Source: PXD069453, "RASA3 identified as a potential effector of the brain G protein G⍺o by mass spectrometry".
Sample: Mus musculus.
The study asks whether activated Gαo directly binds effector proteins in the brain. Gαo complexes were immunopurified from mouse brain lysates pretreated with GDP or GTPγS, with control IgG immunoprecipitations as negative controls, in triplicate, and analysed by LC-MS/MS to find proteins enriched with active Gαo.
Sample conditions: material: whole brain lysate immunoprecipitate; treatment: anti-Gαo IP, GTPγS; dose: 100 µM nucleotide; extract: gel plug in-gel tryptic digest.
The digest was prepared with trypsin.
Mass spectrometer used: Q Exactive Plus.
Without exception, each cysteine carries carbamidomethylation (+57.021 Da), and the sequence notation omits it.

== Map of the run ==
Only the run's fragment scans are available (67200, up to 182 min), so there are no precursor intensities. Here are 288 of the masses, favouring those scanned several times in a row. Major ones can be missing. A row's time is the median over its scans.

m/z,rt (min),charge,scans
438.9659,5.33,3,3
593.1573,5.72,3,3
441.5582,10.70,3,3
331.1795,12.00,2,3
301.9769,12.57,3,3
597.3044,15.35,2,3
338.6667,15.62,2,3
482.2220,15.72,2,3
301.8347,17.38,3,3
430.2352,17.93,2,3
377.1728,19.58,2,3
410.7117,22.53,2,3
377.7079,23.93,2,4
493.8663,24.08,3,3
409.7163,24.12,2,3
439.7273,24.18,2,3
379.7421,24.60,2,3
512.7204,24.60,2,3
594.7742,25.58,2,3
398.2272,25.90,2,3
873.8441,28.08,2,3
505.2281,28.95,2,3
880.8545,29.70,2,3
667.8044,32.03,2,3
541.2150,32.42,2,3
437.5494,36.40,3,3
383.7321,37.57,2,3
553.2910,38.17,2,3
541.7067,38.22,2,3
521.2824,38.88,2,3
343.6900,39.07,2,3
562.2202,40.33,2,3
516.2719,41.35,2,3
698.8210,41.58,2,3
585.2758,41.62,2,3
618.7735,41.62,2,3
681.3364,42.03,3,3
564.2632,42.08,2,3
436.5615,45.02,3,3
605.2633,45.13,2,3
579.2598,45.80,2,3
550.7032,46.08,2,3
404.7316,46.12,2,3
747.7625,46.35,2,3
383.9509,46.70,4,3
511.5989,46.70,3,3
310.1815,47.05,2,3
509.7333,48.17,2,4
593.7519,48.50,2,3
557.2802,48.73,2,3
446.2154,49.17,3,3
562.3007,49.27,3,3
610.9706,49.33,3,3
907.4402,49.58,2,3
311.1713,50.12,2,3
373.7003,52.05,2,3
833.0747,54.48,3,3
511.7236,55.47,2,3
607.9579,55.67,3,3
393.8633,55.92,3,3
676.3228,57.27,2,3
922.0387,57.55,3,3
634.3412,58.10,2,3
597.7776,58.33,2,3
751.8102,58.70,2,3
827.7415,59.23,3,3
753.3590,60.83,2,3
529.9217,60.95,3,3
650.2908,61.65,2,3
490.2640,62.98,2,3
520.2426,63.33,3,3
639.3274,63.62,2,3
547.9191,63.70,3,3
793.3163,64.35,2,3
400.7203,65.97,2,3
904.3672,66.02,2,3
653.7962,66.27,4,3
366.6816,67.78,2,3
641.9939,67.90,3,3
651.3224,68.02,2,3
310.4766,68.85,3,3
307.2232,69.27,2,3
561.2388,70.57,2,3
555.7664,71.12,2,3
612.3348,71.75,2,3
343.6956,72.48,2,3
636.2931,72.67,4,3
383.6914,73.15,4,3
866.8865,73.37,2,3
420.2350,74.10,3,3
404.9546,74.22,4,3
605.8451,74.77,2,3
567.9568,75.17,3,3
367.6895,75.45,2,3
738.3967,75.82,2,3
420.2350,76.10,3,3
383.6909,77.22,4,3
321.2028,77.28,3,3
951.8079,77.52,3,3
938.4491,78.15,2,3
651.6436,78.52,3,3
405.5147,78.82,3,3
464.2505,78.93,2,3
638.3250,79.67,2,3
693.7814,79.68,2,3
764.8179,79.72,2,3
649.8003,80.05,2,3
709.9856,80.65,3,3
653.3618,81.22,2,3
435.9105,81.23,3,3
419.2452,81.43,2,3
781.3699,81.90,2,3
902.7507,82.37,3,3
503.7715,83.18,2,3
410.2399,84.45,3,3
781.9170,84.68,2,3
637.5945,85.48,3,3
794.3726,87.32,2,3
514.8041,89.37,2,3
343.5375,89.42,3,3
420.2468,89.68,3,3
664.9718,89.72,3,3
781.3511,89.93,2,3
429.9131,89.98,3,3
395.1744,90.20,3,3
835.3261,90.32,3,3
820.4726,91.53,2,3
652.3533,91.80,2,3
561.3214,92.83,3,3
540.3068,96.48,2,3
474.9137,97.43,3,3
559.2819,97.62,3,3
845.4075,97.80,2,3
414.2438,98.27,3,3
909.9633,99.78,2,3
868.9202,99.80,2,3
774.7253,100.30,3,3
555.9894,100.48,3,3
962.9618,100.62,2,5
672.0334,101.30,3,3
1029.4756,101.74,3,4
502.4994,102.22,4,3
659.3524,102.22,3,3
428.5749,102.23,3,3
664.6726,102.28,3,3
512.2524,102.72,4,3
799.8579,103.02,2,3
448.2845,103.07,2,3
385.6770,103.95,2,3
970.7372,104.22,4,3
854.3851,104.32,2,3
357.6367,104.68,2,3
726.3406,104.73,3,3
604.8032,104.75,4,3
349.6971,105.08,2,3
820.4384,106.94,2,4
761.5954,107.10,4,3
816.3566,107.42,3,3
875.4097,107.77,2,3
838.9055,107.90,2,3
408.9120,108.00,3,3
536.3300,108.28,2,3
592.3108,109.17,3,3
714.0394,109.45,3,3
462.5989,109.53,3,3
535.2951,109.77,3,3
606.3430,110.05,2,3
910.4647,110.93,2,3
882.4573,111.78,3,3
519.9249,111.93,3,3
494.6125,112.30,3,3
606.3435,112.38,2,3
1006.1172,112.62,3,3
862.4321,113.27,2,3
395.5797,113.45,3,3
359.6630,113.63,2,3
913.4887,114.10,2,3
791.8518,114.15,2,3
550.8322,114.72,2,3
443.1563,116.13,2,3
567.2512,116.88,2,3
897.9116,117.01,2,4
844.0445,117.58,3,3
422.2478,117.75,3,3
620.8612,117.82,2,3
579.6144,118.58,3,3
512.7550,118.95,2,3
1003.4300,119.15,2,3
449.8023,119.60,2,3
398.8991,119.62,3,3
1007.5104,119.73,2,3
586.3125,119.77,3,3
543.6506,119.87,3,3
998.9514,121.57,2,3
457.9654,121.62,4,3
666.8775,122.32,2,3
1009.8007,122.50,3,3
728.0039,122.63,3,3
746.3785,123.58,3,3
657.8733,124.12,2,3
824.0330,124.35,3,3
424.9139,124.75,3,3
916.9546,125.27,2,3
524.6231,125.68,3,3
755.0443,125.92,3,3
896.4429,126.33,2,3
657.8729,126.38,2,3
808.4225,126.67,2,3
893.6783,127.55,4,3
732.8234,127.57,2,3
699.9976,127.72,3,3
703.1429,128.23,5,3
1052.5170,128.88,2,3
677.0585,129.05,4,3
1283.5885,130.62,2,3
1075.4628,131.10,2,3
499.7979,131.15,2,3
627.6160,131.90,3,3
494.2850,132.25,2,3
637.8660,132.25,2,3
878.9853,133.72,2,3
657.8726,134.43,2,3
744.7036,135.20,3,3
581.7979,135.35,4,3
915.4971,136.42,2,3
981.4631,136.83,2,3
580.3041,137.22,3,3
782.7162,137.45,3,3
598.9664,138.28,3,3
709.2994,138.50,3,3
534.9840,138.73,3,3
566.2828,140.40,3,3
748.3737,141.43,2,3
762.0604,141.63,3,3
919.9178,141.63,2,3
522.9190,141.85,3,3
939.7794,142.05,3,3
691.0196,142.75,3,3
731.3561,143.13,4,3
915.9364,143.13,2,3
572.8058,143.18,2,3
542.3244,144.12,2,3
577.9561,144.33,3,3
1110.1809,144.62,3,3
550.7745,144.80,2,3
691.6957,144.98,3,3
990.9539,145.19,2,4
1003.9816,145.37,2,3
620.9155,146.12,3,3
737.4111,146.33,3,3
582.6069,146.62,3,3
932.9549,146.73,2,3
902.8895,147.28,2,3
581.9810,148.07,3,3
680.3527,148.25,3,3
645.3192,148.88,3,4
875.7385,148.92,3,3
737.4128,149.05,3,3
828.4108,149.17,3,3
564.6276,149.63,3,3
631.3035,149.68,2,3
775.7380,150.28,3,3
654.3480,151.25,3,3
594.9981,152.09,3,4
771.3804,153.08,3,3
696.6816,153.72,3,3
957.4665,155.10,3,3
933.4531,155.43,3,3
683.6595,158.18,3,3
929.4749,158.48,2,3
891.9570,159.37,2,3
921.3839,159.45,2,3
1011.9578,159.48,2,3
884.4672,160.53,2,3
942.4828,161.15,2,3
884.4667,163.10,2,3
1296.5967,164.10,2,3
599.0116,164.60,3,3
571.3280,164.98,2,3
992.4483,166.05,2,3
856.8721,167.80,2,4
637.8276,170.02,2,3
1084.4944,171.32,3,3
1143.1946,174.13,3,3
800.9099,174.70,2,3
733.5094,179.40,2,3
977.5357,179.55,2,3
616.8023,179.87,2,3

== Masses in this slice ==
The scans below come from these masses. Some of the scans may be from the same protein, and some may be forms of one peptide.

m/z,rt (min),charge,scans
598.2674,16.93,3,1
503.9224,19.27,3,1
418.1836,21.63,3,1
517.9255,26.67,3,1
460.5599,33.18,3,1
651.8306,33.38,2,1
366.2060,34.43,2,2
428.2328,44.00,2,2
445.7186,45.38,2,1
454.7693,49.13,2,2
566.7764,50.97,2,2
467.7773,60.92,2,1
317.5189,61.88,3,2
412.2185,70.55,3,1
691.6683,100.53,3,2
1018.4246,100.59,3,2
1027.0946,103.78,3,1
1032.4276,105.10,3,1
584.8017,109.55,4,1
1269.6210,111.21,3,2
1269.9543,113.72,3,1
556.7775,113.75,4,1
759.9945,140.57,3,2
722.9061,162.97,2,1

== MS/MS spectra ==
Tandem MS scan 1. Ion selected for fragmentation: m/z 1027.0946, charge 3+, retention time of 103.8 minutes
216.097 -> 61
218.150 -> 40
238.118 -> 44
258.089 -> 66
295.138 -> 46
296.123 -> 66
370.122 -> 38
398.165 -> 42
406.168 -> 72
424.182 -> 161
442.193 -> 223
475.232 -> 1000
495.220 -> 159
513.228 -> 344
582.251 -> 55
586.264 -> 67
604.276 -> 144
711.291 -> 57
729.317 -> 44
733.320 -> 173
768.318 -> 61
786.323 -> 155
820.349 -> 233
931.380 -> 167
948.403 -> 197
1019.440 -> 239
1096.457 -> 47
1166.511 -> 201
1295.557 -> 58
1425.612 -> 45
Peak labels:
| m/z | ion |
|---|---|
| 475.232 | y4 |
| 513.228 | b5 |
| 1019.440 | y9 |
| 820.349 | y7 |
| 442.193 | b4 |
| 1166.511 | y10 |
| 948.403 | y8 |
| 733.320 | y6 |
| 931.380 | b9-H2O |
| 424.182 | b4-H2O |
| 495.220 | b5-H2O |
| 786.323 | b8 |
| 604.276 | y5 |
| 586.264 | y5-H2O |
| 258.089 | int PC |
| 296.123 | b3-H2O |
| 768.318 | b8-H2O |
| 216.097 | int SQ |
| 1295.557 | y11 |
| 711.291 | b7-H2O |
| 582.251 | b6-H2O |
| 1096.457 | b10 |
| 238.118 | y4^2 |
| 729.317 | b7 |
| 218.150 | y2 |
Proposed sequence: (+26.02)-EGTQASEGYFSQSQEEEFAQSEEPCAK
Conf.: fairly confident
Alternative assignments: none in contention

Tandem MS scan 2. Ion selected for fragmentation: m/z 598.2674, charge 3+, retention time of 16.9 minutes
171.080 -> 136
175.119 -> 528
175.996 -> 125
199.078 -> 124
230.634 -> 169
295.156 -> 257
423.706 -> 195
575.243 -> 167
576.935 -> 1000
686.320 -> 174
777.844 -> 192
Peak labels:
| m/z | ion |
|---|---|
| 576.935 | p-CH4SO^3 |
| 175.119 | y1 |
| 295.156 | y4^2 |
| 423.706 | y6^2 |
| 686.320 | y10-NH3^2 |
| 230.634 | y3^2 |
Proposed sequence: M(+15.99)EQERQEQEERER
Conf.: fairly confident
Alternative assignments: none in contention

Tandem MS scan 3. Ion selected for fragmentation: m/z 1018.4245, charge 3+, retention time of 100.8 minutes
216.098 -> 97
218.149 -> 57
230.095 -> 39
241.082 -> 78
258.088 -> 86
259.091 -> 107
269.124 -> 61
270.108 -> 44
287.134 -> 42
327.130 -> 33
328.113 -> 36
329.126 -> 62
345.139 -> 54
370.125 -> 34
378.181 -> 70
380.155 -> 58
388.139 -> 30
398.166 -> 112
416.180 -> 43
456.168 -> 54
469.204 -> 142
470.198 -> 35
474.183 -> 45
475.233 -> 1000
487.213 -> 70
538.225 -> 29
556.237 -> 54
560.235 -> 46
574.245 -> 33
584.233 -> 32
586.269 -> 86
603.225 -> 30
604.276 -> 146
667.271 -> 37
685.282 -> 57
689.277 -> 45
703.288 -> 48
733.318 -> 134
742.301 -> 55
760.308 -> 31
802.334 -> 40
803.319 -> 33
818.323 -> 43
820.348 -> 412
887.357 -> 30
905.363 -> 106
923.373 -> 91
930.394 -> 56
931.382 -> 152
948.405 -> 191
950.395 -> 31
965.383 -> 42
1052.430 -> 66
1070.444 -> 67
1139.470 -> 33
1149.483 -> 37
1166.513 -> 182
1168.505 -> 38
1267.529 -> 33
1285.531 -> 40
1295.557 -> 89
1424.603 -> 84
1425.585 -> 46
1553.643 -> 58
Against scan 1, the neutral mass is about 26.01 Da lighter. Recurring here: scan 1's y2, y4, y5, y6, y7, y8, y10 and y11. Shifted by that mass: scan 1's b4 to 416.180, b5 to 487.213, b8 to 760.308, b10 to 1070.444.
Peak labels:
| m/z | ion |
|---|---|
| 475.233 | y4 |
| 820.348 | y7 |
| 948.405 | y8 |
| 1166.513 | y10 |
| 931.382 | y8-NH3 |
| 604.276 | y5 |
| 469.204 | b5-H2O |
| 733.318 | y6 |
| 398.166 | b4-H2O |
| 259.091 | int EE |
| 905.363 | b9-H2O |
| 216.098 | int SQ |
| 923.373 | b9 |
| 1295.557 | y11 |
| 586.269 | y5-H2O |
| 1424.603 | y12 |
| 241.082 | int EE-H2O |
| 378.181 | y3 |
| 487.213 | b5 |
| 1070.444 | b10 |
| 1052.430 | b10-H2O |
| 329.126 | int PCA |
| 269.124 | int GTQ-H2O |
| 1553.643 | y13 |
| 218.149 | y2 |
| 685.282 | b7-H2O |
| 930.394 | y8-H2O |
| 742.301 | b8-H2O |
| 556.237 | b6-H2O |
| 345.139 | int SQE |
| 703.288 | b7 |
| 1425.585 | y25-NH3^2 |
| 474.183 | int SQEE |
| 270.108 | b3-H2O |
| 416.180 | b4 |
| 287.134 | int GTQ |
| 1285.531 | b12 |
| 802.334 | y7-H2O |
| 1149.483 | y10-NH3 |
| 803.319 | y7-NH3 |
| 1139.470 | b11-H2O |
| 327.130 | int SQE-H2O |
| 1267.529 | b12-H2O |
| 574.245 | b6 |
| 760.308 | b8 |
Proposed sequence: EGTQASEGYFSQSQEEEFAQSEEPCAK
Conf.: confident
Alternative assignments: none in contention

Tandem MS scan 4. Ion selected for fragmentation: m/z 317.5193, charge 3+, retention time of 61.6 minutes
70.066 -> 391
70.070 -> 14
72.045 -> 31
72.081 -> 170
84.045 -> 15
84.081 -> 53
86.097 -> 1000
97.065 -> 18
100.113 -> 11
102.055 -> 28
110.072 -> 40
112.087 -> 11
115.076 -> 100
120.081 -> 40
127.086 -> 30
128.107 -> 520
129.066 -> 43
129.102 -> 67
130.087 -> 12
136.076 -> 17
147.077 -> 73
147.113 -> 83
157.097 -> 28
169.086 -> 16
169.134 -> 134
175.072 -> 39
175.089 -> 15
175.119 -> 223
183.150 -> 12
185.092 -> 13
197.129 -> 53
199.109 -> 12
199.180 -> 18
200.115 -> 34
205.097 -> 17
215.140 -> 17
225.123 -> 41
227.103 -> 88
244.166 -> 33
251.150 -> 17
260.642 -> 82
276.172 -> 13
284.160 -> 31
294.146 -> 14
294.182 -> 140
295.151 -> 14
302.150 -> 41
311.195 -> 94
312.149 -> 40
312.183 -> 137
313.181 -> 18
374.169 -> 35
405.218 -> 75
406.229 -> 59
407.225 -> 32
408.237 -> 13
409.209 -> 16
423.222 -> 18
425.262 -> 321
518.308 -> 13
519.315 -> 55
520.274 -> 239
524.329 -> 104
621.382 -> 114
Peak labels:
| m/z | ion |
|---|---|
| 86.097 | immonium L/I |
| 128.107 | a1 |
| 70.066 | immonium P |
| 425.262 | y3 |
| 175.119 | y1 |
| 72.081 | immonium V |
| 169.134 | int PV-CO |
| 621.382 | y5 |
| 524.329 | y4 |
| 311.195 | y5^2 |
| 147.077 | int SS-CO |
| 197.129 | int PV |
| 225.123 | b2-H2O |
| 110.072 | immonium H |
| 175.072 | int SS |
| 284.160 | int SPV |
| 157.097 | int SP-CO |
| 215.140 | a2 |
| 251.150 | int LH |
| 409.209 | b4-H2O |
| 295.151 | y2-NH3 |
| 185.092 | int SP |
| 408.237 | y3-NH3 |
| 112.087 | immonium R-NH3 |
Proposed sequence: (+42.01)-LSSPVLHR
Conf.: fairly confident
Alternative assignments: none in contention

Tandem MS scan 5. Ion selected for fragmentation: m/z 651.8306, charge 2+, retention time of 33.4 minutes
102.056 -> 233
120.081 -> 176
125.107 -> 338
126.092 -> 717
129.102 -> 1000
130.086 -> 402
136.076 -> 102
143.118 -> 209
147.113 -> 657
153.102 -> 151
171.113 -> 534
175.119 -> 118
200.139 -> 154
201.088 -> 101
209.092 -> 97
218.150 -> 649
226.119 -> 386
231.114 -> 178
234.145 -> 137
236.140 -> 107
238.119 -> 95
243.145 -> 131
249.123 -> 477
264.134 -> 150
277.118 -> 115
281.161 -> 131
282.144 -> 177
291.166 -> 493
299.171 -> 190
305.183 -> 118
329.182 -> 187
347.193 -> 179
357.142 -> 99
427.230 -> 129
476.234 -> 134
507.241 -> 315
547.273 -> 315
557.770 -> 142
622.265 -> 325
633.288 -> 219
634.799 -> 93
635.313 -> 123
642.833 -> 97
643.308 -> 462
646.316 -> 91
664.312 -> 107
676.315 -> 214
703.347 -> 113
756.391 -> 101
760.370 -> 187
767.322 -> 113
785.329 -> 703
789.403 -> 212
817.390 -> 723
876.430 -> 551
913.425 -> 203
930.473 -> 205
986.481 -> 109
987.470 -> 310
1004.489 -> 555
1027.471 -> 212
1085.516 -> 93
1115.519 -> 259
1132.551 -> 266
Peak labels:
| m/z | ion |
|---|---|
| 129.102 | y1-H2O |
| 147.113 | y1 |
| 218.150 | y2 |
| 1004.489 | y9 |
| 876.430 | y8 |
| 171.113 | b1 |
| 130.086 | y1-NH3 |
| 547.273 | y5 |
| 987.470 | y9-NH3 |
| 1132.551 | y10 |
| 1115.519 | y10-NH3 |
| 102.056 | immonium E |
| 676.315 | y6 |
| 789.403 | y7 |
| 143.118 | a1 |
| 299.171 | b2 |
| 329.182 | y3-H2O |
| 347.193 | y3 |
| 282.144 | b2-NH3 |
| 200.139 | y2-H2O |
| 557.770 | y10-H2O^2 |
| 476.234 | y4 |
| 281.161 | b2-H2O |
| 427.230 | b3 |
| 986.481 | y9-H2O |
| 756.391 | b6 |
| 201.088 | int EA |
| 1085.516 | b9 |
Proposed sequence: (+42.01)-KQQSLEAEEAK
Conf.: fairly confident
Alternative assignments: none in contention

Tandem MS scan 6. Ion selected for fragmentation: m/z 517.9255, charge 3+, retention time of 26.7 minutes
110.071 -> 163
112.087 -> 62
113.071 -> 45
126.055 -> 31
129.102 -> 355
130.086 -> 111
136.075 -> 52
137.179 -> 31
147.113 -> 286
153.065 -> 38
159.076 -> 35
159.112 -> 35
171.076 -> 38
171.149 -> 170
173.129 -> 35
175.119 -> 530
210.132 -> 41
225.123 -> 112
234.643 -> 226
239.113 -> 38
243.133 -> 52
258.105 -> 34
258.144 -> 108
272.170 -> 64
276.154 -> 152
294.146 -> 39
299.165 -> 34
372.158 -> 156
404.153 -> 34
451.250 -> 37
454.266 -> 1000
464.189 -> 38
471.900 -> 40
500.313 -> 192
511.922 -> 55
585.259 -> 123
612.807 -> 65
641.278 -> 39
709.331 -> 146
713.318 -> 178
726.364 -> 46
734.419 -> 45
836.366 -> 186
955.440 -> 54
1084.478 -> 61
Peak labels:
| m/z | ion |
|---|---|
| 175.119 | y1 |
| 234.643 | y3^2 |
| 713.318 | b5 |
| 110.071 | immonium H |
| 709.331 | y5-NH3 |
| 585.259 | b4 |
| 612.807 | y9^2 |
| 112.087 | immonium R-NH3 |
| 1084.478 | b8 |
| 511.922 | p-H2O^3 |
| 955.440 | b7 |
| 726.364 | y5 |
| 451.250 | y3-NH3 |
| 299.165 | y4^2 |
Proposed sequence: (+42.01)-EREQQIEEHRR
Conf.: fairly confident
Alternative assignments: none in contention

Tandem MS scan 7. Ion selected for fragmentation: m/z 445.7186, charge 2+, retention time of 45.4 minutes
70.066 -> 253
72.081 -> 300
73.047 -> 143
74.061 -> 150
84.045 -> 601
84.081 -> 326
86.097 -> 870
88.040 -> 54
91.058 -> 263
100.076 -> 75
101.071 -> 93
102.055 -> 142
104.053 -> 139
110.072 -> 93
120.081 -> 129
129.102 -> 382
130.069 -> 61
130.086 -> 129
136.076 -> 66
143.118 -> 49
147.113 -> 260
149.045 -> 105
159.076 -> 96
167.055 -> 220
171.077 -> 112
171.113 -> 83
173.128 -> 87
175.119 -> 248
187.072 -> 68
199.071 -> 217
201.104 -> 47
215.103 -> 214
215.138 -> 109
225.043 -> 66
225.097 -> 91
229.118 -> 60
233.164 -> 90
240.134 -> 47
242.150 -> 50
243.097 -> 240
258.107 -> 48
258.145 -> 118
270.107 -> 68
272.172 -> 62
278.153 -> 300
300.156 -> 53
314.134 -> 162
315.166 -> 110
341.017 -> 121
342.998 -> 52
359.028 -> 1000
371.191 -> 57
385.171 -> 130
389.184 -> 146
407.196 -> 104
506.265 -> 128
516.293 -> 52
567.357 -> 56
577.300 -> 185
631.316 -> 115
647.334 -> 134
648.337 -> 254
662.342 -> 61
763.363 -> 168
Peak labels:
| m/z | ion |
|---|---|
| 84.045 | immonium E-H2O |
| 129.102 | y1-H2O |
| 84.081 | immonium K-NH3 |
| 72.081 | immonium V |
| 278.153 | y2 |
| 147.113 | y1 |
| 648.337 | y6 |
| 243.097 | b2 |
| 215.103 | a2 |
| 577.300 | y5 |
| 763.363 | y7 |
| 314.134 | b3 |
| 74.061 | immonium T |
| 389.184 | y3-H2O |
| 102.055 | immonium E |
| 104.053 | immonium M |
| 385.171 | b4 |
| 130.086 | y1-NH3 |
| 506.265 | y4 |
| 631.316 | y6-NH3 |
| 407.196 | y3 |
| 100.076 | a1 |
| 371.191 | int AAVE |
| 88.040 | immonium D |
| 300.156 | int AVE |
| 242.150 | int AAV |
| 258.107 | int DAA |
Proposed sequence: (+26.02)-TDAAVEMK
Conf.: fairly confident
Alternative assignments: none in contention

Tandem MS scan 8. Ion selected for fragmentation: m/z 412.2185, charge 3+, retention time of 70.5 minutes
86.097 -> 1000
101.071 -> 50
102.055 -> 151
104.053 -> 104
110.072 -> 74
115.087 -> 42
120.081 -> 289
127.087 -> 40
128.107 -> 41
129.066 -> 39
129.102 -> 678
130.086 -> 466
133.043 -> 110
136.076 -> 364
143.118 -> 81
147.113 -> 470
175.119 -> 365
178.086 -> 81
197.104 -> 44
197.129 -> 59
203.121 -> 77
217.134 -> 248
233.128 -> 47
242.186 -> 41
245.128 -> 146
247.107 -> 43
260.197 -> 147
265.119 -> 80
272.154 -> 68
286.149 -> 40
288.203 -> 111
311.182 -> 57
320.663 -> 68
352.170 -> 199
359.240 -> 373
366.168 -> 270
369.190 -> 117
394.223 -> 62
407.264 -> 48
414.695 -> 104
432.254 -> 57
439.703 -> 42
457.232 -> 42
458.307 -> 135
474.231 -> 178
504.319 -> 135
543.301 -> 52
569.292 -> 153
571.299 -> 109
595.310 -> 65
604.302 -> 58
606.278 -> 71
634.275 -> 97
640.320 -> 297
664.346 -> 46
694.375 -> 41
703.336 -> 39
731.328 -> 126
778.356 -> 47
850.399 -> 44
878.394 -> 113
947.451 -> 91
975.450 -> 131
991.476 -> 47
Peak labels:
| m/z | ion |
|---|---|
| 86.097 | immonium L/I |
| 129.102 | y1-H2O |
| 147.113 | y1 |
| 130.086 | y1-NH3 |
| 136.076 | immonium Y |
| 120.081 | immonium F |
| 366.168 | b6^2 |
| 217.134 | int PF-CO |
| 569.292 | y9^2 |
| 260.197 | y2 |
| 245.128 | int PF |
| 504.319 | y4 |
| 975.450 | b8 |
| 731.328 | b6 |
| 133.043 | immonium C(cam) |
| 571.299 | b5 |
| 414.695 | b7^2 |
| 947.451 | a8 |
| 311.182 | b3 |
| 543.301 | a5 |
| 407.264 | y3 |
| 778.356 | int PYCPFI |
| 664.346 | y5 |
| 242.186 | y2-H2O |
| 127.087 | a2 |
| 703.336 | a6 |
Proposed sequence: PGRPYCPFIK
Conf.: confident
Alternative assignments: none in contention

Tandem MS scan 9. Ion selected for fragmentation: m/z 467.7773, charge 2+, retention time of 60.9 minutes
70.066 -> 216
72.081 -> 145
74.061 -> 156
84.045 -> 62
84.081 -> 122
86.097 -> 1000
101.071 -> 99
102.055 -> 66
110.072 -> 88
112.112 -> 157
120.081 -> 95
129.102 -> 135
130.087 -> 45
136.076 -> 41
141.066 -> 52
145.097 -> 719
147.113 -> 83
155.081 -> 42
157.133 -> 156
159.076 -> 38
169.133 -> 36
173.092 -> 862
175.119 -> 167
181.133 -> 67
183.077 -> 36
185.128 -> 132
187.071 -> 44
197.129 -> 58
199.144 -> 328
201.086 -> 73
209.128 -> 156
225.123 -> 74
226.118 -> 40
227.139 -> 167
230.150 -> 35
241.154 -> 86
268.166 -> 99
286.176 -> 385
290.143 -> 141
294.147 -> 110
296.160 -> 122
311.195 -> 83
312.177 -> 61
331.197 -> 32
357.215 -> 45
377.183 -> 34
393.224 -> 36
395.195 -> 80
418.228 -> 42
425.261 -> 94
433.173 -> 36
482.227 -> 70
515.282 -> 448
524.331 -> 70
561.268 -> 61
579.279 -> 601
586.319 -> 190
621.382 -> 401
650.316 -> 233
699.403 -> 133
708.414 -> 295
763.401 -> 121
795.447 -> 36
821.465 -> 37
Relative to scan 4, the neutral mass is about 16.00 Da lighter. The peaks in common include scan 4's y1, y3, y4, y5 and y5^2.
Peak labels:
| m/z | ion |
|---|---|
| 86.097 | immonium L/I |
| 621.382 | y5 |
| 286.176 | a3 |
| 199.144 | a2 |
| 708.414 | y6 |
| 70.066 | immonium P |
| 227.139 | b2 |
| 175.119 | y1 |
| 112.112 | a1 |
| 209.128 | b2-H2O |
| 72.081 | immonium V |
| 296.160 | b3-H2O |
| 425.261 | y3 |
| 110.072 | immonium H |
| 311.195 | y5^2 |
| 524.331 | y4 |
| 312.177 | y2 |
| 795.447 | y7 |
Proposed sequence: (+26.02)-LSSPVLHR
Conf.: fairly confident
Alternative assignments: none in contention

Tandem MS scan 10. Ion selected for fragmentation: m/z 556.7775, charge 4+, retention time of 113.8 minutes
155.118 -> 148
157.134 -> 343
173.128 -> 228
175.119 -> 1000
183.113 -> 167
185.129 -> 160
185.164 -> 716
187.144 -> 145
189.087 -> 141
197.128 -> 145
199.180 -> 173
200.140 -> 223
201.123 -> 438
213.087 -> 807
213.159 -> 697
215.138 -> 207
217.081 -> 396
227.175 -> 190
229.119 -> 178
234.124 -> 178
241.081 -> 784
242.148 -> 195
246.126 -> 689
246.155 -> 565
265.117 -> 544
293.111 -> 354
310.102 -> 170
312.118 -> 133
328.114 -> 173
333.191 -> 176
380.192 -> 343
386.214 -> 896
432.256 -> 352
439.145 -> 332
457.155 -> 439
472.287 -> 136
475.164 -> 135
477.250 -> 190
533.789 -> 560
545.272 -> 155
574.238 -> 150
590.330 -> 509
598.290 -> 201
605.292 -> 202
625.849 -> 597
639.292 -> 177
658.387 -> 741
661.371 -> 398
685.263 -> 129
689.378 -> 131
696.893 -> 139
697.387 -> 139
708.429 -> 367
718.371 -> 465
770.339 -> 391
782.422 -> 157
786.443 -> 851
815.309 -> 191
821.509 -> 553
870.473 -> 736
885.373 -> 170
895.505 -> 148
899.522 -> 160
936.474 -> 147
Peak labels:
| m/z | ion |
|---|---|
| 175.119 | y1 |
| 386.214 | y3 |
| 241.081 | b2-H2O |
| 625.849 | y11^2 |
| 533.789 | y9^2 |
| 590.330 | y10^2 |
| 457.155 | b4-H2O |
| 661.371 | y12^2 |
| 598.290 | y5 |
| 477.250 | y8^2 |
| 328.114 | b3-H2O |
| 574.238 | b5 |
| 936.474 | y8-NH3 |
| 696.893 | y13^2 |
| 475.164 | b4 |
| 685.263 | b6-H2O |
Proposed sequence: (+42.01)-SESEVEEAAAIIAQRPDNPR
Conf.: leaning
Alternative assignments: none in contention

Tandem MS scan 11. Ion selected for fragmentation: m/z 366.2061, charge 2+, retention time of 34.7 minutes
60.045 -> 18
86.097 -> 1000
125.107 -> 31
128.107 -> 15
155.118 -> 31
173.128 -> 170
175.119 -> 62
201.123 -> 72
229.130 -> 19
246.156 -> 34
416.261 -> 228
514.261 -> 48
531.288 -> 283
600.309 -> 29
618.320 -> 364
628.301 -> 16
Peak labels:
| m/z | ion |
|---|---|
| 86.097 | immonium L/I |
| 618.320 | y6 |
| 531.288 | y5 |
| 416.261 | y4 |
| 173.128 | a2 |
| 201.123 | b2 |
| 175.119 | y1 |
| 514.261 | y5-NH3 |
| 246.156 | y2 |
| 600.309 | y6-H2O |
| 229.130 | y2-NH3 |
| 60.045 | immonium S |
Proposed sequence: LSN(+0.98)GLAR
Conf.: confident
Alternative assignments: none in contention

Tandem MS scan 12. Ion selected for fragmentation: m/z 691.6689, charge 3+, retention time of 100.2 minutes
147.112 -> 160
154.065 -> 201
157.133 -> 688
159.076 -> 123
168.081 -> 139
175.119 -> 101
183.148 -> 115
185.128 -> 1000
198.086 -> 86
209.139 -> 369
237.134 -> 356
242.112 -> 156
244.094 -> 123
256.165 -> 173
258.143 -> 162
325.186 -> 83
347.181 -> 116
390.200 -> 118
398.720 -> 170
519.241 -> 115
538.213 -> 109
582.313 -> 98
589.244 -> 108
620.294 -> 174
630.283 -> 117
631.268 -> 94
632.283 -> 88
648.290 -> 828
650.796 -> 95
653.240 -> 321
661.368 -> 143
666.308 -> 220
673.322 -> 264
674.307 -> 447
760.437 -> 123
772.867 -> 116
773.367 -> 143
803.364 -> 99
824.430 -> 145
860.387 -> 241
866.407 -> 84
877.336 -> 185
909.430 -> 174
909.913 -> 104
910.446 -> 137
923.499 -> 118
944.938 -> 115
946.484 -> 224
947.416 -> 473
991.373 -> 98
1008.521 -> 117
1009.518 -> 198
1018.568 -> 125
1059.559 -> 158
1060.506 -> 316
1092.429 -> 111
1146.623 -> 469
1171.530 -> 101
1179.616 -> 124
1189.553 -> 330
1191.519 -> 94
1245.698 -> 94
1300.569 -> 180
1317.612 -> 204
Peak labels:
| m/z | ion |
|---|---|
| 185.128 | b2 |
| 648.290 | y5-H2O |
| 157.133 | a2 |
| 947.416 | y8 |
| 1189.553 | y10 |
| 1060.506 | y9 |
| 860.387 | y7 |
| 666.308 | y5 |
| 1317.612 | y11 |
| 1300.569 | y11-NH3 |
| 909.430 | y17^2 |
| 256.165 | b3 |
| 258.143 | y2-H2O |
| 147.112 | y1 |
| 773.367 | y14^2 isotope |
| 159.076 | int AS |
| 244.094 | int EN |
| 390.200 | y3 |
| 772.867 | y14^2 |
| 519.241 | y4 |
| 944.938 | y18^2 |
| 1171.530 | y10-H2O |
| 803.364 | y6 |
| 650.796 | y11-NH3^2 |
| 325.186 | b4-H2O |
Proposed sequence: LAASGEGGLQELSGHFENQ(+0.98)K
Conf.: tentative
Alternative assignments: LAASGEGGLQELSGHFEN(+0.98)QK [tentative]
Too few site-determining ions to place the modification firmly.

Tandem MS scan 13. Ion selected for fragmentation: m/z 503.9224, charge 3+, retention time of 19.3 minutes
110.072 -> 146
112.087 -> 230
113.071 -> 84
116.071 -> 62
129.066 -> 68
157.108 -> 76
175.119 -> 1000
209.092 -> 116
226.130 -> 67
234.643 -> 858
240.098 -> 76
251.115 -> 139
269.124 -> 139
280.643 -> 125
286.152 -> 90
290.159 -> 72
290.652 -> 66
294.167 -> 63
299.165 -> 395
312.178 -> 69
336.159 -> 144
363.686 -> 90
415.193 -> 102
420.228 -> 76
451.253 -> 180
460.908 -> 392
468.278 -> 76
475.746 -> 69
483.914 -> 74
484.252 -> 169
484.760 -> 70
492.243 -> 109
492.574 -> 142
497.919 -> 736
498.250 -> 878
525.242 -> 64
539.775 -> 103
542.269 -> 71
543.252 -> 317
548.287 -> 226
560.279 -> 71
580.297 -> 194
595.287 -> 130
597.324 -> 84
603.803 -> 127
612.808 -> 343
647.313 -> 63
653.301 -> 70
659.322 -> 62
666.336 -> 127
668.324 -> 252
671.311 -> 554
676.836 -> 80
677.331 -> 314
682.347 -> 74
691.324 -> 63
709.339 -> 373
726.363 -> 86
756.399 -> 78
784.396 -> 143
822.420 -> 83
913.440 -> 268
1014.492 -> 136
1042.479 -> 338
Relative to scan 6, the neutral mass is about 42.01 Da lighter. Shared peaks include scan 6's y1, y3^2, y4^2, y5 and y9^2. Moved by the same mass: that scan's b4 to 543.252, b5 to 671.311, b7 to 913.440, b8 to 1042.479.
Peak labels:
| m/z | ion |
|---|---|
| 175.119 | y1 |
| 498.250 | p-NH3^3 |
| 234.643 | y3^2 |
| 497.919 | p-H2O^3 |
| 671.311 | b5 |
| 299.165 | y4^2 |
| 460.908 | y10^3 |
| 709.339 | y5-NH3 |
| 612.808 | y9^2 |
| 1042.479 | b8 |
| 543.252 | b4 |
| 913.440 | b7 |
| 668.324 | b10^2 |
| 112.087 | immonium R-NH3 |
| 548.287 | y8^2 |
| 580.297 | y4-NH3 |
| 451.253 | y3-NH3 |
| 110.072 | immonium H |
| 336.159 | b5^2 |
| 784.396 | b6 |
| 269.124 | b2-NH3 |
| 1014.492 | a8 |
| 603.803 | y9-H2O^2 |
| 539.775 | y8-NH3^2 |
| 415.193 | b3 |
| 286.152 | b2 |
| 363.686 | y5^2 |
| 726.363 | y5 |
| 597.324 | y4 |
| 822.420 | y6-NH3 |
| 756.399 | a6 |
| 468.278 | y3 |
| 157.108 | y1-H2O |
| 420.228 | y6^2 |
| 682.347 | y10-NH3^2 |
| 290.159 | y4-H2O^2 |
| 542.269 | int REQQ |
| 653.301 | b5-H2O |
| 475.746 | y7-NH3^2 |
| 226.130 | y3-NH3^2 |
| 290.652 | y4-NH3^2 |
| 525.242 | b4-H2O |
| 294.167 | int HR |
| 659.322 | b10-H2O^2 |
Proposed sequence: EREQQIEEHRR
Conf.: confident
Alternative assignments: none in contention

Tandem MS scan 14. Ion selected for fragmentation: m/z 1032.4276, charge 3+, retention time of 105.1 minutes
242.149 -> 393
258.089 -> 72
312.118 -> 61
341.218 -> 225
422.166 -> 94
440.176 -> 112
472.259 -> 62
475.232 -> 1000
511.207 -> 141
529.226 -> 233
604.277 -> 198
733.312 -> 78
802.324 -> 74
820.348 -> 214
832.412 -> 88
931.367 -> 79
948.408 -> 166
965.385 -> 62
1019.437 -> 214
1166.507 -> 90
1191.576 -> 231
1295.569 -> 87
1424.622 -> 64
Peak labels:
| m/z | ion |
|---|---|
| 475.232 | y4 |
| 529.226 | b5 |
| 1019.437 | y9 |
| 820.348 | y7 |
| 604.277 | y5 |
| 948.408 | y8 |
| 511.207 | b5-H2O |
| 440.176 | b4-H2O |
| 1166.507 | y10 |
| 1295.569 | y11 |
| 931.367 | y8-NH3 |
| 733.312 | y6 |
| 802.324 | b8 |
| 258.089 | int PC |
| 1424.622 | y12 |
| 965.385 | b9 |
| 312.118 | b3-H2O |
Proposed sequence: (+42.01)-EGTQASEGYFSQSQEEEFAQSEEPCAK
Conf.: tentative
Alternative assignments: none in contention

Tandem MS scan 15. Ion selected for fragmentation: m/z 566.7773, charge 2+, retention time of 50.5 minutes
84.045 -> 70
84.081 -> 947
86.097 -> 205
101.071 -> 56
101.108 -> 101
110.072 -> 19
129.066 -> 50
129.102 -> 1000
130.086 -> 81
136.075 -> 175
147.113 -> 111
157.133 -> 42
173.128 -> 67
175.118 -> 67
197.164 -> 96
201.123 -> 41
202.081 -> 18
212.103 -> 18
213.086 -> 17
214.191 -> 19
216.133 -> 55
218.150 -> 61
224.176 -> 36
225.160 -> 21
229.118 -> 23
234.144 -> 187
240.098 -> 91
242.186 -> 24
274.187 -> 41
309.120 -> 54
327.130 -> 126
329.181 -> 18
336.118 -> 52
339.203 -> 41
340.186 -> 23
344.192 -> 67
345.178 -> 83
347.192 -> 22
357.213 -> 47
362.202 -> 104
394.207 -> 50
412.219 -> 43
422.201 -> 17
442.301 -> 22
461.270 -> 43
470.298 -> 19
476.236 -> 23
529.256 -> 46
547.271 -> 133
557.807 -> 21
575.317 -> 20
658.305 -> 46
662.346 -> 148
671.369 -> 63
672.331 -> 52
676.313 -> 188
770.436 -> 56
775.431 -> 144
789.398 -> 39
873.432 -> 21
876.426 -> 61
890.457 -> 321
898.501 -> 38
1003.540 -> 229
Against scan 5, the neutral mass is about 170.11 Da lighter. Recurring here: scan 5's y1, y2, y3, y4, y5, y6, y7 and y8.
Peak labels:
| m/z | ion |
|---|---|
| 129.102 | y1-H2O |
| 84.081 | immonium K-NH3 |
| 86.097 | immonium L/I |
| 676.313 | y6 |
| 547.271 | y5 |
| 327.130 | b3-NH3 |
| 147.113 | y1 |
| 101.108 | immonium K |
| 240.098 | b2-NH3 |
| 130.086 | y1-NH3 |
| 84.045 | immonium E-H2O |
| 218.150 | y2 |
| 876.426 | y8 |
| 101.071 | a1 |
| 529.256 | y5-H2O |
| 658.305 | y6-H2O |
| 201.123 | y2-NH3 |
| 789.398 | y7 |
| 476.236 | y4 |
| 347.192 | y3 |
| 329.181 | y3-H2O |
Proposed sequence: QQSLEAEEAK
Conf.: confident
Alternative assignments: none in contention
Likely interfering peptide: KLDLSNVQSK [z=2] - y2 234.144, b2 242.186, b3 357.213, y3 362.202, y4 461.270, b4 470.298, y5 575.317, y6 662.346, b6 671.369, b7 770.436, y7 775.431, y8 890.457, b8 898.501, y9 1003.540

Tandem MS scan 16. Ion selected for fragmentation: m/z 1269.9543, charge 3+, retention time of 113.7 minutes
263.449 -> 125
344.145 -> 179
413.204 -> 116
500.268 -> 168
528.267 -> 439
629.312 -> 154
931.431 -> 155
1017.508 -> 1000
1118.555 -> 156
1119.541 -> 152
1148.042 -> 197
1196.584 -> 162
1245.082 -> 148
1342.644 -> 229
Peak labels:
| m/z | ion |
|---|---|
| 1017.508 | y9 |
| 528.267 | b5 |
| 1148.042 | y21^2 |
| 344.145 | int DEV |
| 500.268 | a5 |
| 1196.584 | y22^2 |
| 1118.555 | y10 |
| 931.431 | b9 |
| 629.312 | b6 |
| 1245.082 | y23^2 |
| 413.204 | int PSLD |
Proposed sequence: ALDEVTSSQPPPPPPPPPPTQ(+0.98)EAQETTPSLDEELSK
Conf.: doubtful
Alternative assignments: ALDEVTSSQPPPPPPPPPPTQEAQ(+0.98)ETTPSLDEELSK [doubtful]; ALDEVTSSQPPPPPPPPPPTQEAQETTPSLDEELSK at M+1 [doubtful]

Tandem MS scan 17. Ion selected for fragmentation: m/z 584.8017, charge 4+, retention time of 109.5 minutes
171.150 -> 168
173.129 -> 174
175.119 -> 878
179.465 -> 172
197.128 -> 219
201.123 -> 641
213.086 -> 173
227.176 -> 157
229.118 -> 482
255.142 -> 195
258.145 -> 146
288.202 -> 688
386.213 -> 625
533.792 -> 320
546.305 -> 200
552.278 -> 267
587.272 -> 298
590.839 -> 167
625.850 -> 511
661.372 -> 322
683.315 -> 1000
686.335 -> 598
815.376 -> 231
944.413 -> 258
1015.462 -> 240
Peak labels:
| m/z | ion |
|---|---|
| 175.119 | y1 |
| 201.123 | int EV-CO |
| 386.213 | y3 |
| 686.335 | b6 |
| 625.850 | y11^2 |
| 229.118 | int EV |
| 661.372 | y12^2 |
| 533.792 | y9^2 |
| 587.272 | b5 |
| 944.413 | b8 |
| 1015.462 | b9 |
| 815.376 | b7 |
| 255.142 | y2-NH3 |
| 213.086 | int PD |
| 227.176 | int II |
Proposed sequence: (+26.02)-KSESEVEEAAAIIAQRPDNPR
Conf.: doubtful
Alternative assignments: none in contention

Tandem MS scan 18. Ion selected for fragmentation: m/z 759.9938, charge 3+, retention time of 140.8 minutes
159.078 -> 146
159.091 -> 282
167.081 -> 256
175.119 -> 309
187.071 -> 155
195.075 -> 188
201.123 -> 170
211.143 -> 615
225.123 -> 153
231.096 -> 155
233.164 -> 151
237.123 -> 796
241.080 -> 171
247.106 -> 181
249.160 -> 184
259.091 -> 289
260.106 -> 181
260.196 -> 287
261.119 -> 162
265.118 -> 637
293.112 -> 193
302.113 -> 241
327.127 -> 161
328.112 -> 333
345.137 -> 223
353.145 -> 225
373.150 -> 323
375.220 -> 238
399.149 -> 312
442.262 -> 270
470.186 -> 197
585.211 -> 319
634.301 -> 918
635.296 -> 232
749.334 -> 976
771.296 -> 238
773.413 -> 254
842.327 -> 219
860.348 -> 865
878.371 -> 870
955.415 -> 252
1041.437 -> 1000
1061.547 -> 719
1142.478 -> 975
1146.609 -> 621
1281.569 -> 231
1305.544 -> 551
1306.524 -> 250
Peak labels:
| m/z | ion |
|---|---|
| 1041.437 | y9 |
| 749.334 | y7 |
| 1142.478 | y10 |
| 634.301 | y6 |
| 878.371 | y8 |
| 860.348 | b8 |
| 237.123 | int YT-CO |
| 265.118 | int YT |
| 1305.544 | y11 |
| 328.112 | b3-H2O |
| 373.150 | int ADW |
| 585.211 | b6-H2O |
| 399.149 | b4-H2O |
| 259.091 | b2 |
| 260.196 | y2 |
| 159.091 | immonium W |
| 955.415 | b9-H2O |
| 302.113 | int DW |
| 771.296 | b7-H2O |
| 375.220 | y3 |
| 345.137 | int SAAD |
| 842.327 | b8-H2O |
| 470.186 | b5-H2O |
| 293.112 | int YE |
| 247.106 | int YT-H2O |
| 241.080 | b2-H2O |
| 187.071 | int AD |
| 231.096 | a2 |
| 159.078 | int SA |
Proposed sequence: EESAADWALYTYEDGSDDLK
Conf.: confident
Alternative assignments: none in contention

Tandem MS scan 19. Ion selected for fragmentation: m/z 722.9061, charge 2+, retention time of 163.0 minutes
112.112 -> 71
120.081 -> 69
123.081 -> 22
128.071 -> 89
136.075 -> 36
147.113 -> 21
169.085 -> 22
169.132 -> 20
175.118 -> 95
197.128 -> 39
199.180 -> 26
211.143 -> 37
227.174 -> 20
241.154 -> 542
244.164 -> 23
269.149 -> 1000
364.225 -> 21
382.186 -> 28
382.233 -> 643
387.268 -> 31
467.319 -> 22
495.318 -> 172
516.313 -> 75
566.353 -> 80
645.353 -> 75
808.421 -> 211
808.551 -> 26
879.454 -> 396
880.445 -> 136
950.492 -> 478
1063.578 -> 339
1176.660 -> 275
Peak labels:
| m/z | ion |
|---|---|
| 269.149 | b2 |
| 382.233 | b3 |
| 241.154 | a2 |
| 950.492 | y8 |
| 879.454 | y7 |
| 1063.578 | y9 |
| 1176.660 | y10 |
| 808.421 | y6 |
| 495.318 | b4 |
| 175.118 | y1 |
| 566.353 | b5 |
| 516.313 | y4 |
| 645.353 | y5 |
| 112.112 | a1 |
| 136.075 | immonium Y |
| 387.268 | y3 |
| 199.180 | int LL-CO |
| 467.319 | a4 |
| 364.225 | b3-H2O |
| 227.174 | int LL |
Proposed sequence: (+26.02)-LELLAAYEEVIR
Conf.: fairly confident
Alternative assignments: none in contention

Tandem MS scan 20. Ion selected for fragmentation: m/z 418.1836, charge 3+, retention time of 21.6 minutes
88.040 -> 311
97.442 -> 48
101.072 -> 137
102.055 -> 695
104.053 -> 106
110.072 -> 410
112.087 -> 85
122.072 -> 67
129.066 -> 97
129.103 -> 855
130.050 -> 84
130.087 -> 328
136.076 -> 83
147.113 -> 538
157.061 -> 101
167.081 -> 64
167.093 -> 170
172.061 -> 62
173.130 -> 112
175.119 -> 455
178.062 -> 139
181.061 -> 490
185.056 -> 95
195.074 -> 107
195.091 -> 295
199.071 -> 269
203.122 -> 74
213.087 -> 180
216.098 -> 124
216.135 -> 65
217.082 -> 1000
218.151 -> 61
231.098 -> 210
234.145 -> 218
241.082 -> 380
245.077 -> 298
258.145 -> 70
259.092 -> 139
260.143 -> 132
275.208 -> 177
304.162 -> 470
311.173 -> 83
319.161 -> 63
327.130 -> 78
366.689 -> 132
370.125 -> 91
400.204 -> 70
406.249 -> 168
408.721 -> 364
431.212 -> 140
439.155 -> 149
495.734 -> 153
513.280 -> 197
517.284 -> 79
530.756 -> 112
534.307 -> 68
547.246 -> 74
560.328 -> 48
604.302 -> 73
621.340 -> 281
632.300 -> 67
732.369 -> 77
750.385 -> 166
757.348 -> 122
Peak labels:
| m/z | ion |
|---|---|
| 217.082 | a2 |
| 129.103 | y1-H2O |
| 102.055 | immonium E |
| 147.113 | y1 |
| 130.087 | y1-NH3 |
| 88.040 | a1 |
| 245.077 | b2 |
| 621.340 | y5 |
| 275.208 | y2 |
| 406.249 | y3 |
| 750.385 | y6 |
| 495.734 | y8-H2O^2 |
| 431.212 | y7-H2O^2 |
| 101.072 | immonium Q |
| 366.689 | y6-H2O^2 |
| 104.053 | immonium M |
| 311.173 | y5^2 |
| 517.284 | y4-NH3 |
| 732.369 | y6-H2O |
| 534.307 | y4 |
Proposed sequence: DEEEESQMKK
Conf.: confident
Alternative assignments: none in contention

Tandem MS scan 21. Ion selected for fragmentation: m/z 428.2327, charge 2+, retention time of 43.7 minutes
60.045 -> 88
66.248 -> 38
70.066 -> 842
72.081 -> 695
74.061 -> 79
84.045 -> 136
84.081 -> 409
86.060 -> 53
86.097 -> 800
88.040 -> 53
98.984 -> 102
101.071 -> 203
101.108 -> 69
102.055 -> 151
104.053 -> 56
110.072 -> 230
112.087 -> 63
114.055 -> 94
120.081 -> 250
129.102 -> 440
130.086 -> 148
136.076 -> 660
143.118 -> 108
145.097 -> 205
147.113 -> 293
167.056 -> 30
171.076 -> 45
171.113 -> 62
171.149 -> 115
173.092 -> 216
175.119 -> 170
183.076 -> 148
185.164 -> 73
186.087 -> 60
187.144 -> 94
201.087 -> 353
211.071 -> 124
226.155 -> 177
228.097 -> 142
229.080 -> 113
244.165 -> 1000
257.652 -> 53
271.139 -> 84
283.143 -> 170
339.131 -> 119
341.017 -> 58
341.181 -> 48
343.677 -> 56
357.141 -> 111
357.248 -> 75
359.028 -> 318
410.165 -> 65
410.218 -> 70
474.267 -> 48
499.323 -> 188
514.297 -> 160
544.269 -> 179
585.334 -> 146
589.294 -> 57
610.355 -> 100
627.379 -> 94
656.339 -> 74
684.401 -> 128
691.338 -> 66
Peak labels:
| m/z | ion |
|---|---|
| 244.165 | y2 |
| 70.066 | immonium P |
| 86.097 | immonium L/I |
| 129.102 | y1-H2O |
| 84.081 | immonium K-NH3 |
| 201.087 | a2 |
| 147.113 | y1 |
| 101.071 | immonium Q |
| 499.323 | y5 |
| 226.155 | y2-H2O |
| 130.086 | y1-NH3 |
| 84.045 | immonium Q-NH3 |
| 211.071 | b2-H2O |
| 339.131 | b3-H2O |
| 229.080 | b2 |
| 357.141 | b3 |
| 610.355 | y6-NH3 |
| 627.379 | y6 |
| 114.055 | a1 |
| 60.045 | immonium S |
| 271.139 | int QAA |
| 357.248 | y3 |
| 101.108 | immonium K |
| 691.338 | b7-H2O |
| 410.165 | b4-H2O |
| 88.040 | immonium D |
Proposed sequence: (+26.02)-DSQAALPK
Conf.: fairly confident
Alternative assignments: none in contention

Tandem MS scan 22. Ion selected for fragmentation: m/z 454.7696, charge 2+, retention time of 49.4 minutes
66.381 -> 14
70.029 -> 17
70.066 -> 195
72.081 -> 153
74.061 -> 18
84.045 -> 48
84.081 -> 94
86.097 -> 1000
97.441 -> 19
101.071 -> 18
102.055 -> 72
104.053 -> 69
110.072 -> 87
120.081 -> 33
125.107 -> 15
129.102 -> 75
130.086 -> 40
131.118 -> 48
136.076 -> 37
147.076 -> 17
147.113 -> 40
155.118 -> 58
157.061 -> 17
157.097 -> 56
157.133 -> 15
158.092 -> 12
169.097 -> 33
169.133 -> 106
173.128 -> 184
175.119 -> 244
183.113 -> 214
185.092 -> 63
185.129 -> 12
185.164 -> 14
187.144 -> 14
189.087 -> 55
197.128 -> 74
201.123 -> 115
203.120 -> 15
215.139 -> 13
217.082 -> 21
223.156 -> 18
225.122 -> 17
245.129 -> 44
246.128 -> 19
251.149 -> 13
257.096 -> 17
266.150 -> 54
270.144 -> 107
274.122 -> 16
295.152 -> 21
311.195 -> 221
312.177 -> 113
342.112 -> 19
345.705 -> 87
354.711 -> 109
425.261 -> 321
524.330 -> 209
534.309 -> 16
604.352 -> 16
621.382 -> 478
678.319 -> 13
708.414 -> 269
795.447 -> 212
Relative to scan 9, the neutral mass is about 26.02 Da lighter. The peaks in common include scan 9's y1, y2, y3, y4, y5, y5^2, y6 and y7. Shifted by that mass: that scan's b2 to 201.123.
Peak labels:
| m/z | ion |
|---|---|
| 86.097 | immonium L/I |
| 621.382 | y5 |
| 425.261 | y3 |
| 708.414 | y6 |
| 175.119 | y1 |
| 311.195 | y5^2 |
| 183.113 | b2-H2O |
| 795.447 | y7 |
| 524.330 | y4 |
| 70.066 | immonium P |
| 173.128 | a2 |
| 72.081 | immonium V |
| 201.123 | b2 |
| 312.177 | y2 |
| 354.711 | y6^2 |
| 270.144 | b3-H2O |
| 169.133 | int PV-CO |
| 345.705 | y6-H2O^2 |
| 110.072 | immonium H |
| 197.128 | int PV |
| 185.092 | int SP |
| 157.097 | int SP-CO |
| 295.152 | y2-NH3 |
| 223.156 | int LH-CO |
| 604.352 | y5-NH3 |
| 251.149 | int LH |
| 158.092 | y1-NH3 |
Proposed sequence: LSSPVLHR
Conf.: confident
Alternative assignments: none in contention

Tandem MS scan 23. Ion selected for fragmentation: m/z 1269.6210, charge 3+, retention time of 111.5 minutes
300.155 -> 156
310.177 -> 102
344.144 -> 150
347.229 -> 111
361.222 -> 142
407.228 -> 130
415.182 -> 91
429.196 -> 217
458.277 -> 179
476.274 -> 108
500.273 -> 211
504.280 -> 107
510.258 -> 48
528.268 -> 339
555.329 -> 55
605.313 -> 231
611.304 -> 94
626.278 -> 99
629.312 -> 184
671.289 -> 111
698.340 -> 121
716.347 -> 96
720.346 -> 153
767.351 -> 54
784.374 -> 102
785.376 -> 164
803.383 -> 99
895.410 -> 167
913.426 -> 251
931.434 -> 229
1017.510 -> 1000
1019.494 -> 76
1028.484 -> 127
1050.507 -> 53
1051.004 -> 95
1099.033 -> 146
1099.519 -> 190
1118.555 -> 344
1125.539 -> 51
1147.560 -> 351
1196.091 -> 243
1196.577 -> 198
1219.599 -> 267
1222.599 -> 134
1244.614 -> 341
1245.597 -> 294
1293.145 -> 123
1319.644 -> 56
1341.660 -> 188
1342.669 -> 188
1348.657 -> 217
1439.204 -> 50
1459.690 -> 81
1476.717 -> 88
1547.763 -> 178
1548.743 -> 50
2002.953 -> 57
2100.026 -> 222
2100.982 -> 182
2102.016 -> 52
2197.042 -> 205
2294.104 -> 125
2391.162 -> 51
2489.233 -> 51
Peak labels:
| m/z | ion |
|---|---|
| 1017.510 | y9 |
| 1147.560 | y21^2 |
| 1118.555 | y10 |
| 1244.614 | y23^2 |
| 528.268 | b5 |
| 1219.599 | y11 |
| 913.426 | b9-H2O |
| 1196.091 | y22^2 |
| 605.313 | y5 |
| 931.434 | b9 |
| 2100.026 | y19 |
| 429.196 | b4 |
| 1348.657 | y12 |
| 500.273 | a5 |
| 2197.042 | y20 |
| 1341.660 | y25^2 |
| 629.312 | b6 |
| 1547.763 | y14 |
| 785.376 | b8-H2O |
| 300.155 | b3 |
| 720.346 | y6 |
| 344.144 | int DEV |
| 1099.033 | y20^2 |
| 1222.599 | b12 |
| 1028.484 | b10 |
| 2294.104 | y21 |
| 1293.145 | y24^2 |
| 698.340 | b7-H2O |
| 347.229 | y3 |
| 671.289 | int PSLDEE |
| 476.274 | y4 |
| 803.383 | b8 |
| 716.347 | b7 |
| 1051.004 | y19^2 isotope |
| 611.304 | b6-H2O |
| 1476.717 | y13 |
| 1459.690 | y13-NH3 |
| 2002.953 | y18 |
| 1319.644 | b13 |
| 1050.507 | y19^2 |
| 2391.162 | y22 |
| 1125.539 | b11 |
| 510.258 | b5-H2O |
Proposed sequence: ALDEVTSSQPPPPPPPPPPTQEAQETTPSLDEELSK
Conf.: confident
Alternative assignments: none in contention

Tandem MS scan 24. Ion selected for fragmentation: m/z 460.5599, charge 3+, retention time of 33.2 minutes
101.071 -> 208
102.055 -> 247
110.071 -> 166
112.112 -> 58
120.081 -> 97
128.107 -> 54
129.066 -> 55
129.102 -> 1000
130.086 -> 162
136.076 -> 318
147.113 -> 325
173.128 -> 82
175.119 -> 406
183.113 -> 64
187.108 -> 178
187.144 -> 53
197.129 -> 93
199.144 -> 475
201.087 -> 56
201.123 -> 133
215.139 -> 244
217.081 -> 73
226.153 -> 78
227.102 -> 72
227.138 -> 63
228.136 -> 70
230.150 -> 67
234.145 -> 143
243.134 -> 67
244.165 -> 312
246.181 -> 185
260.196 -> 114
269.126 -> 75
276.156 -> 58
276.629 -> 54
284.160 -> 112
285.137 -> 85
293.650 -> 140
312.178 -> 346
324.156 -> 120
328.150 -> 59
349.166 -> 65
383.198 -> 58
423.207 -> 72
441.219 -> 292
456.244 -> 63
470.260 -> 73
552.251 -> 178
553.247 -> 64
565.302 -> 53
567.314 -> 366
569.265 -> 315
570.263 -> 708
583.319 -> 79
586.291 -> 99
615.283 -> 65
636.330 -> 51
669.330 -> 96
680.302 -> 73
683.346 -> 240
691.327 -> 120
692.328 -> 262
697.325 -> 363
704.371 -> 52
Peak labels: nothing assigned
Proposed sequence: no reliable match

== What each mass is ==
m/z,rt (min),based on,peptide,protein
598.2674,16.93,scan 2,M(+15.99)EQERQEQEERER,Dbn1
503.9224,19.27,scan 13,EREQQIEEHRR,Dbn1
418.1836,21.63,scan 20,DEEEESQMKK,Dbn1
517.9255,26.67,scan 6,(+42.01)-EREQQIEEHRR,Dbn1
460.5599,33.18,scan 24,unlabelled,-
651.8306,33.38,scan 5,(+42.01)-KQQSLEAEEAK,Dbn1
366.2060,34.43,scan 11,LSN(+0.98)GLAR,Dbn1
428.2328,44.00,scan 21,(+26.02)-DSQAALPK,Dbn1
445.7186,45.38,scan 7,(+26.02)-TDAAVEMK,Dbn1
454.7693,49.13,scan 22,LSSPVLHR,Dbn1
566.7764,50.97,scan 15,QQSLEAEEAK,Dbn1
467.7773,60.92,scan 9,(+26.02)-LSSPVLHR,Dbn1
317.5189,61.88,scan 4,(+42.01)-LSSPVLHR,Dbn1
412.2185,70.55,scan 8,PGRPYCPFIK,Dbn1
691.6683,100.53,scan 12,LAASGEGGLQELSGHFENQ(+0.98)K (site uncertain),Dbn1
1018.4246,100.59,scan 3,EGTQASEGYFSQSQEEEFAQSEEPCAK,Dbn1
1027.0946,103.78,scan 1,(+26.02)-EGTQASEGYFSQSQEEEFAQSEEPCAK,Dbn1
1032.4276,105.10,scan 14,(+42.01)-EGTQASEGYFSQSQEEEFAQSEEPCAK (only a guess),"Dbn1, if the peptide is right"
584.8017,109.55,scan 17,(+26.02)-KSESEVEEAAAIIAQRPDNPR (only a guess),"Dbn1, if the peptide is right"
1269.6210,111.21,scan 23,ALDEVTSSQPPPPPPPPPPTQEAQETTPSLDEELSK,Dbn1
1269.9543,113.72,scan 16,ALDEVTSSQPPPPPPPPPPTQ(+0.98)EAQETTPSLDEELSK (only a guess),"Dbn1, if the peptide is right"
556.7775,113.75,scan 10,(+42.01)-SESEVEEAAAIIAQRPDNPR (uncertain),"Dbn1, if the peptide is right"
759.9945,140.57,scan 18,EESAADWALYTYEDGSDDLK,Dbn1
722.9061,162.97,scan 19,(+26.02)-LELLAAYEEVIR,Dbn1

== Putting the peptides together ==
- Scans 1, 2, 3, 4, 5, 6, 7, 8, 9, 11, 12, 13, 15, 18, 19, 20, 21, 22 and 23: 15 peptides of Drebrin (Dbn1, Q9QXS6). These scans cover residues 11-62, 72-79, 133-147, 166-173, 211-223, 227-248, 262-271, 320-329, 403-438 and 646-672 of its 706 residues. Scans 10, 14, 16 and 17 may belong here too.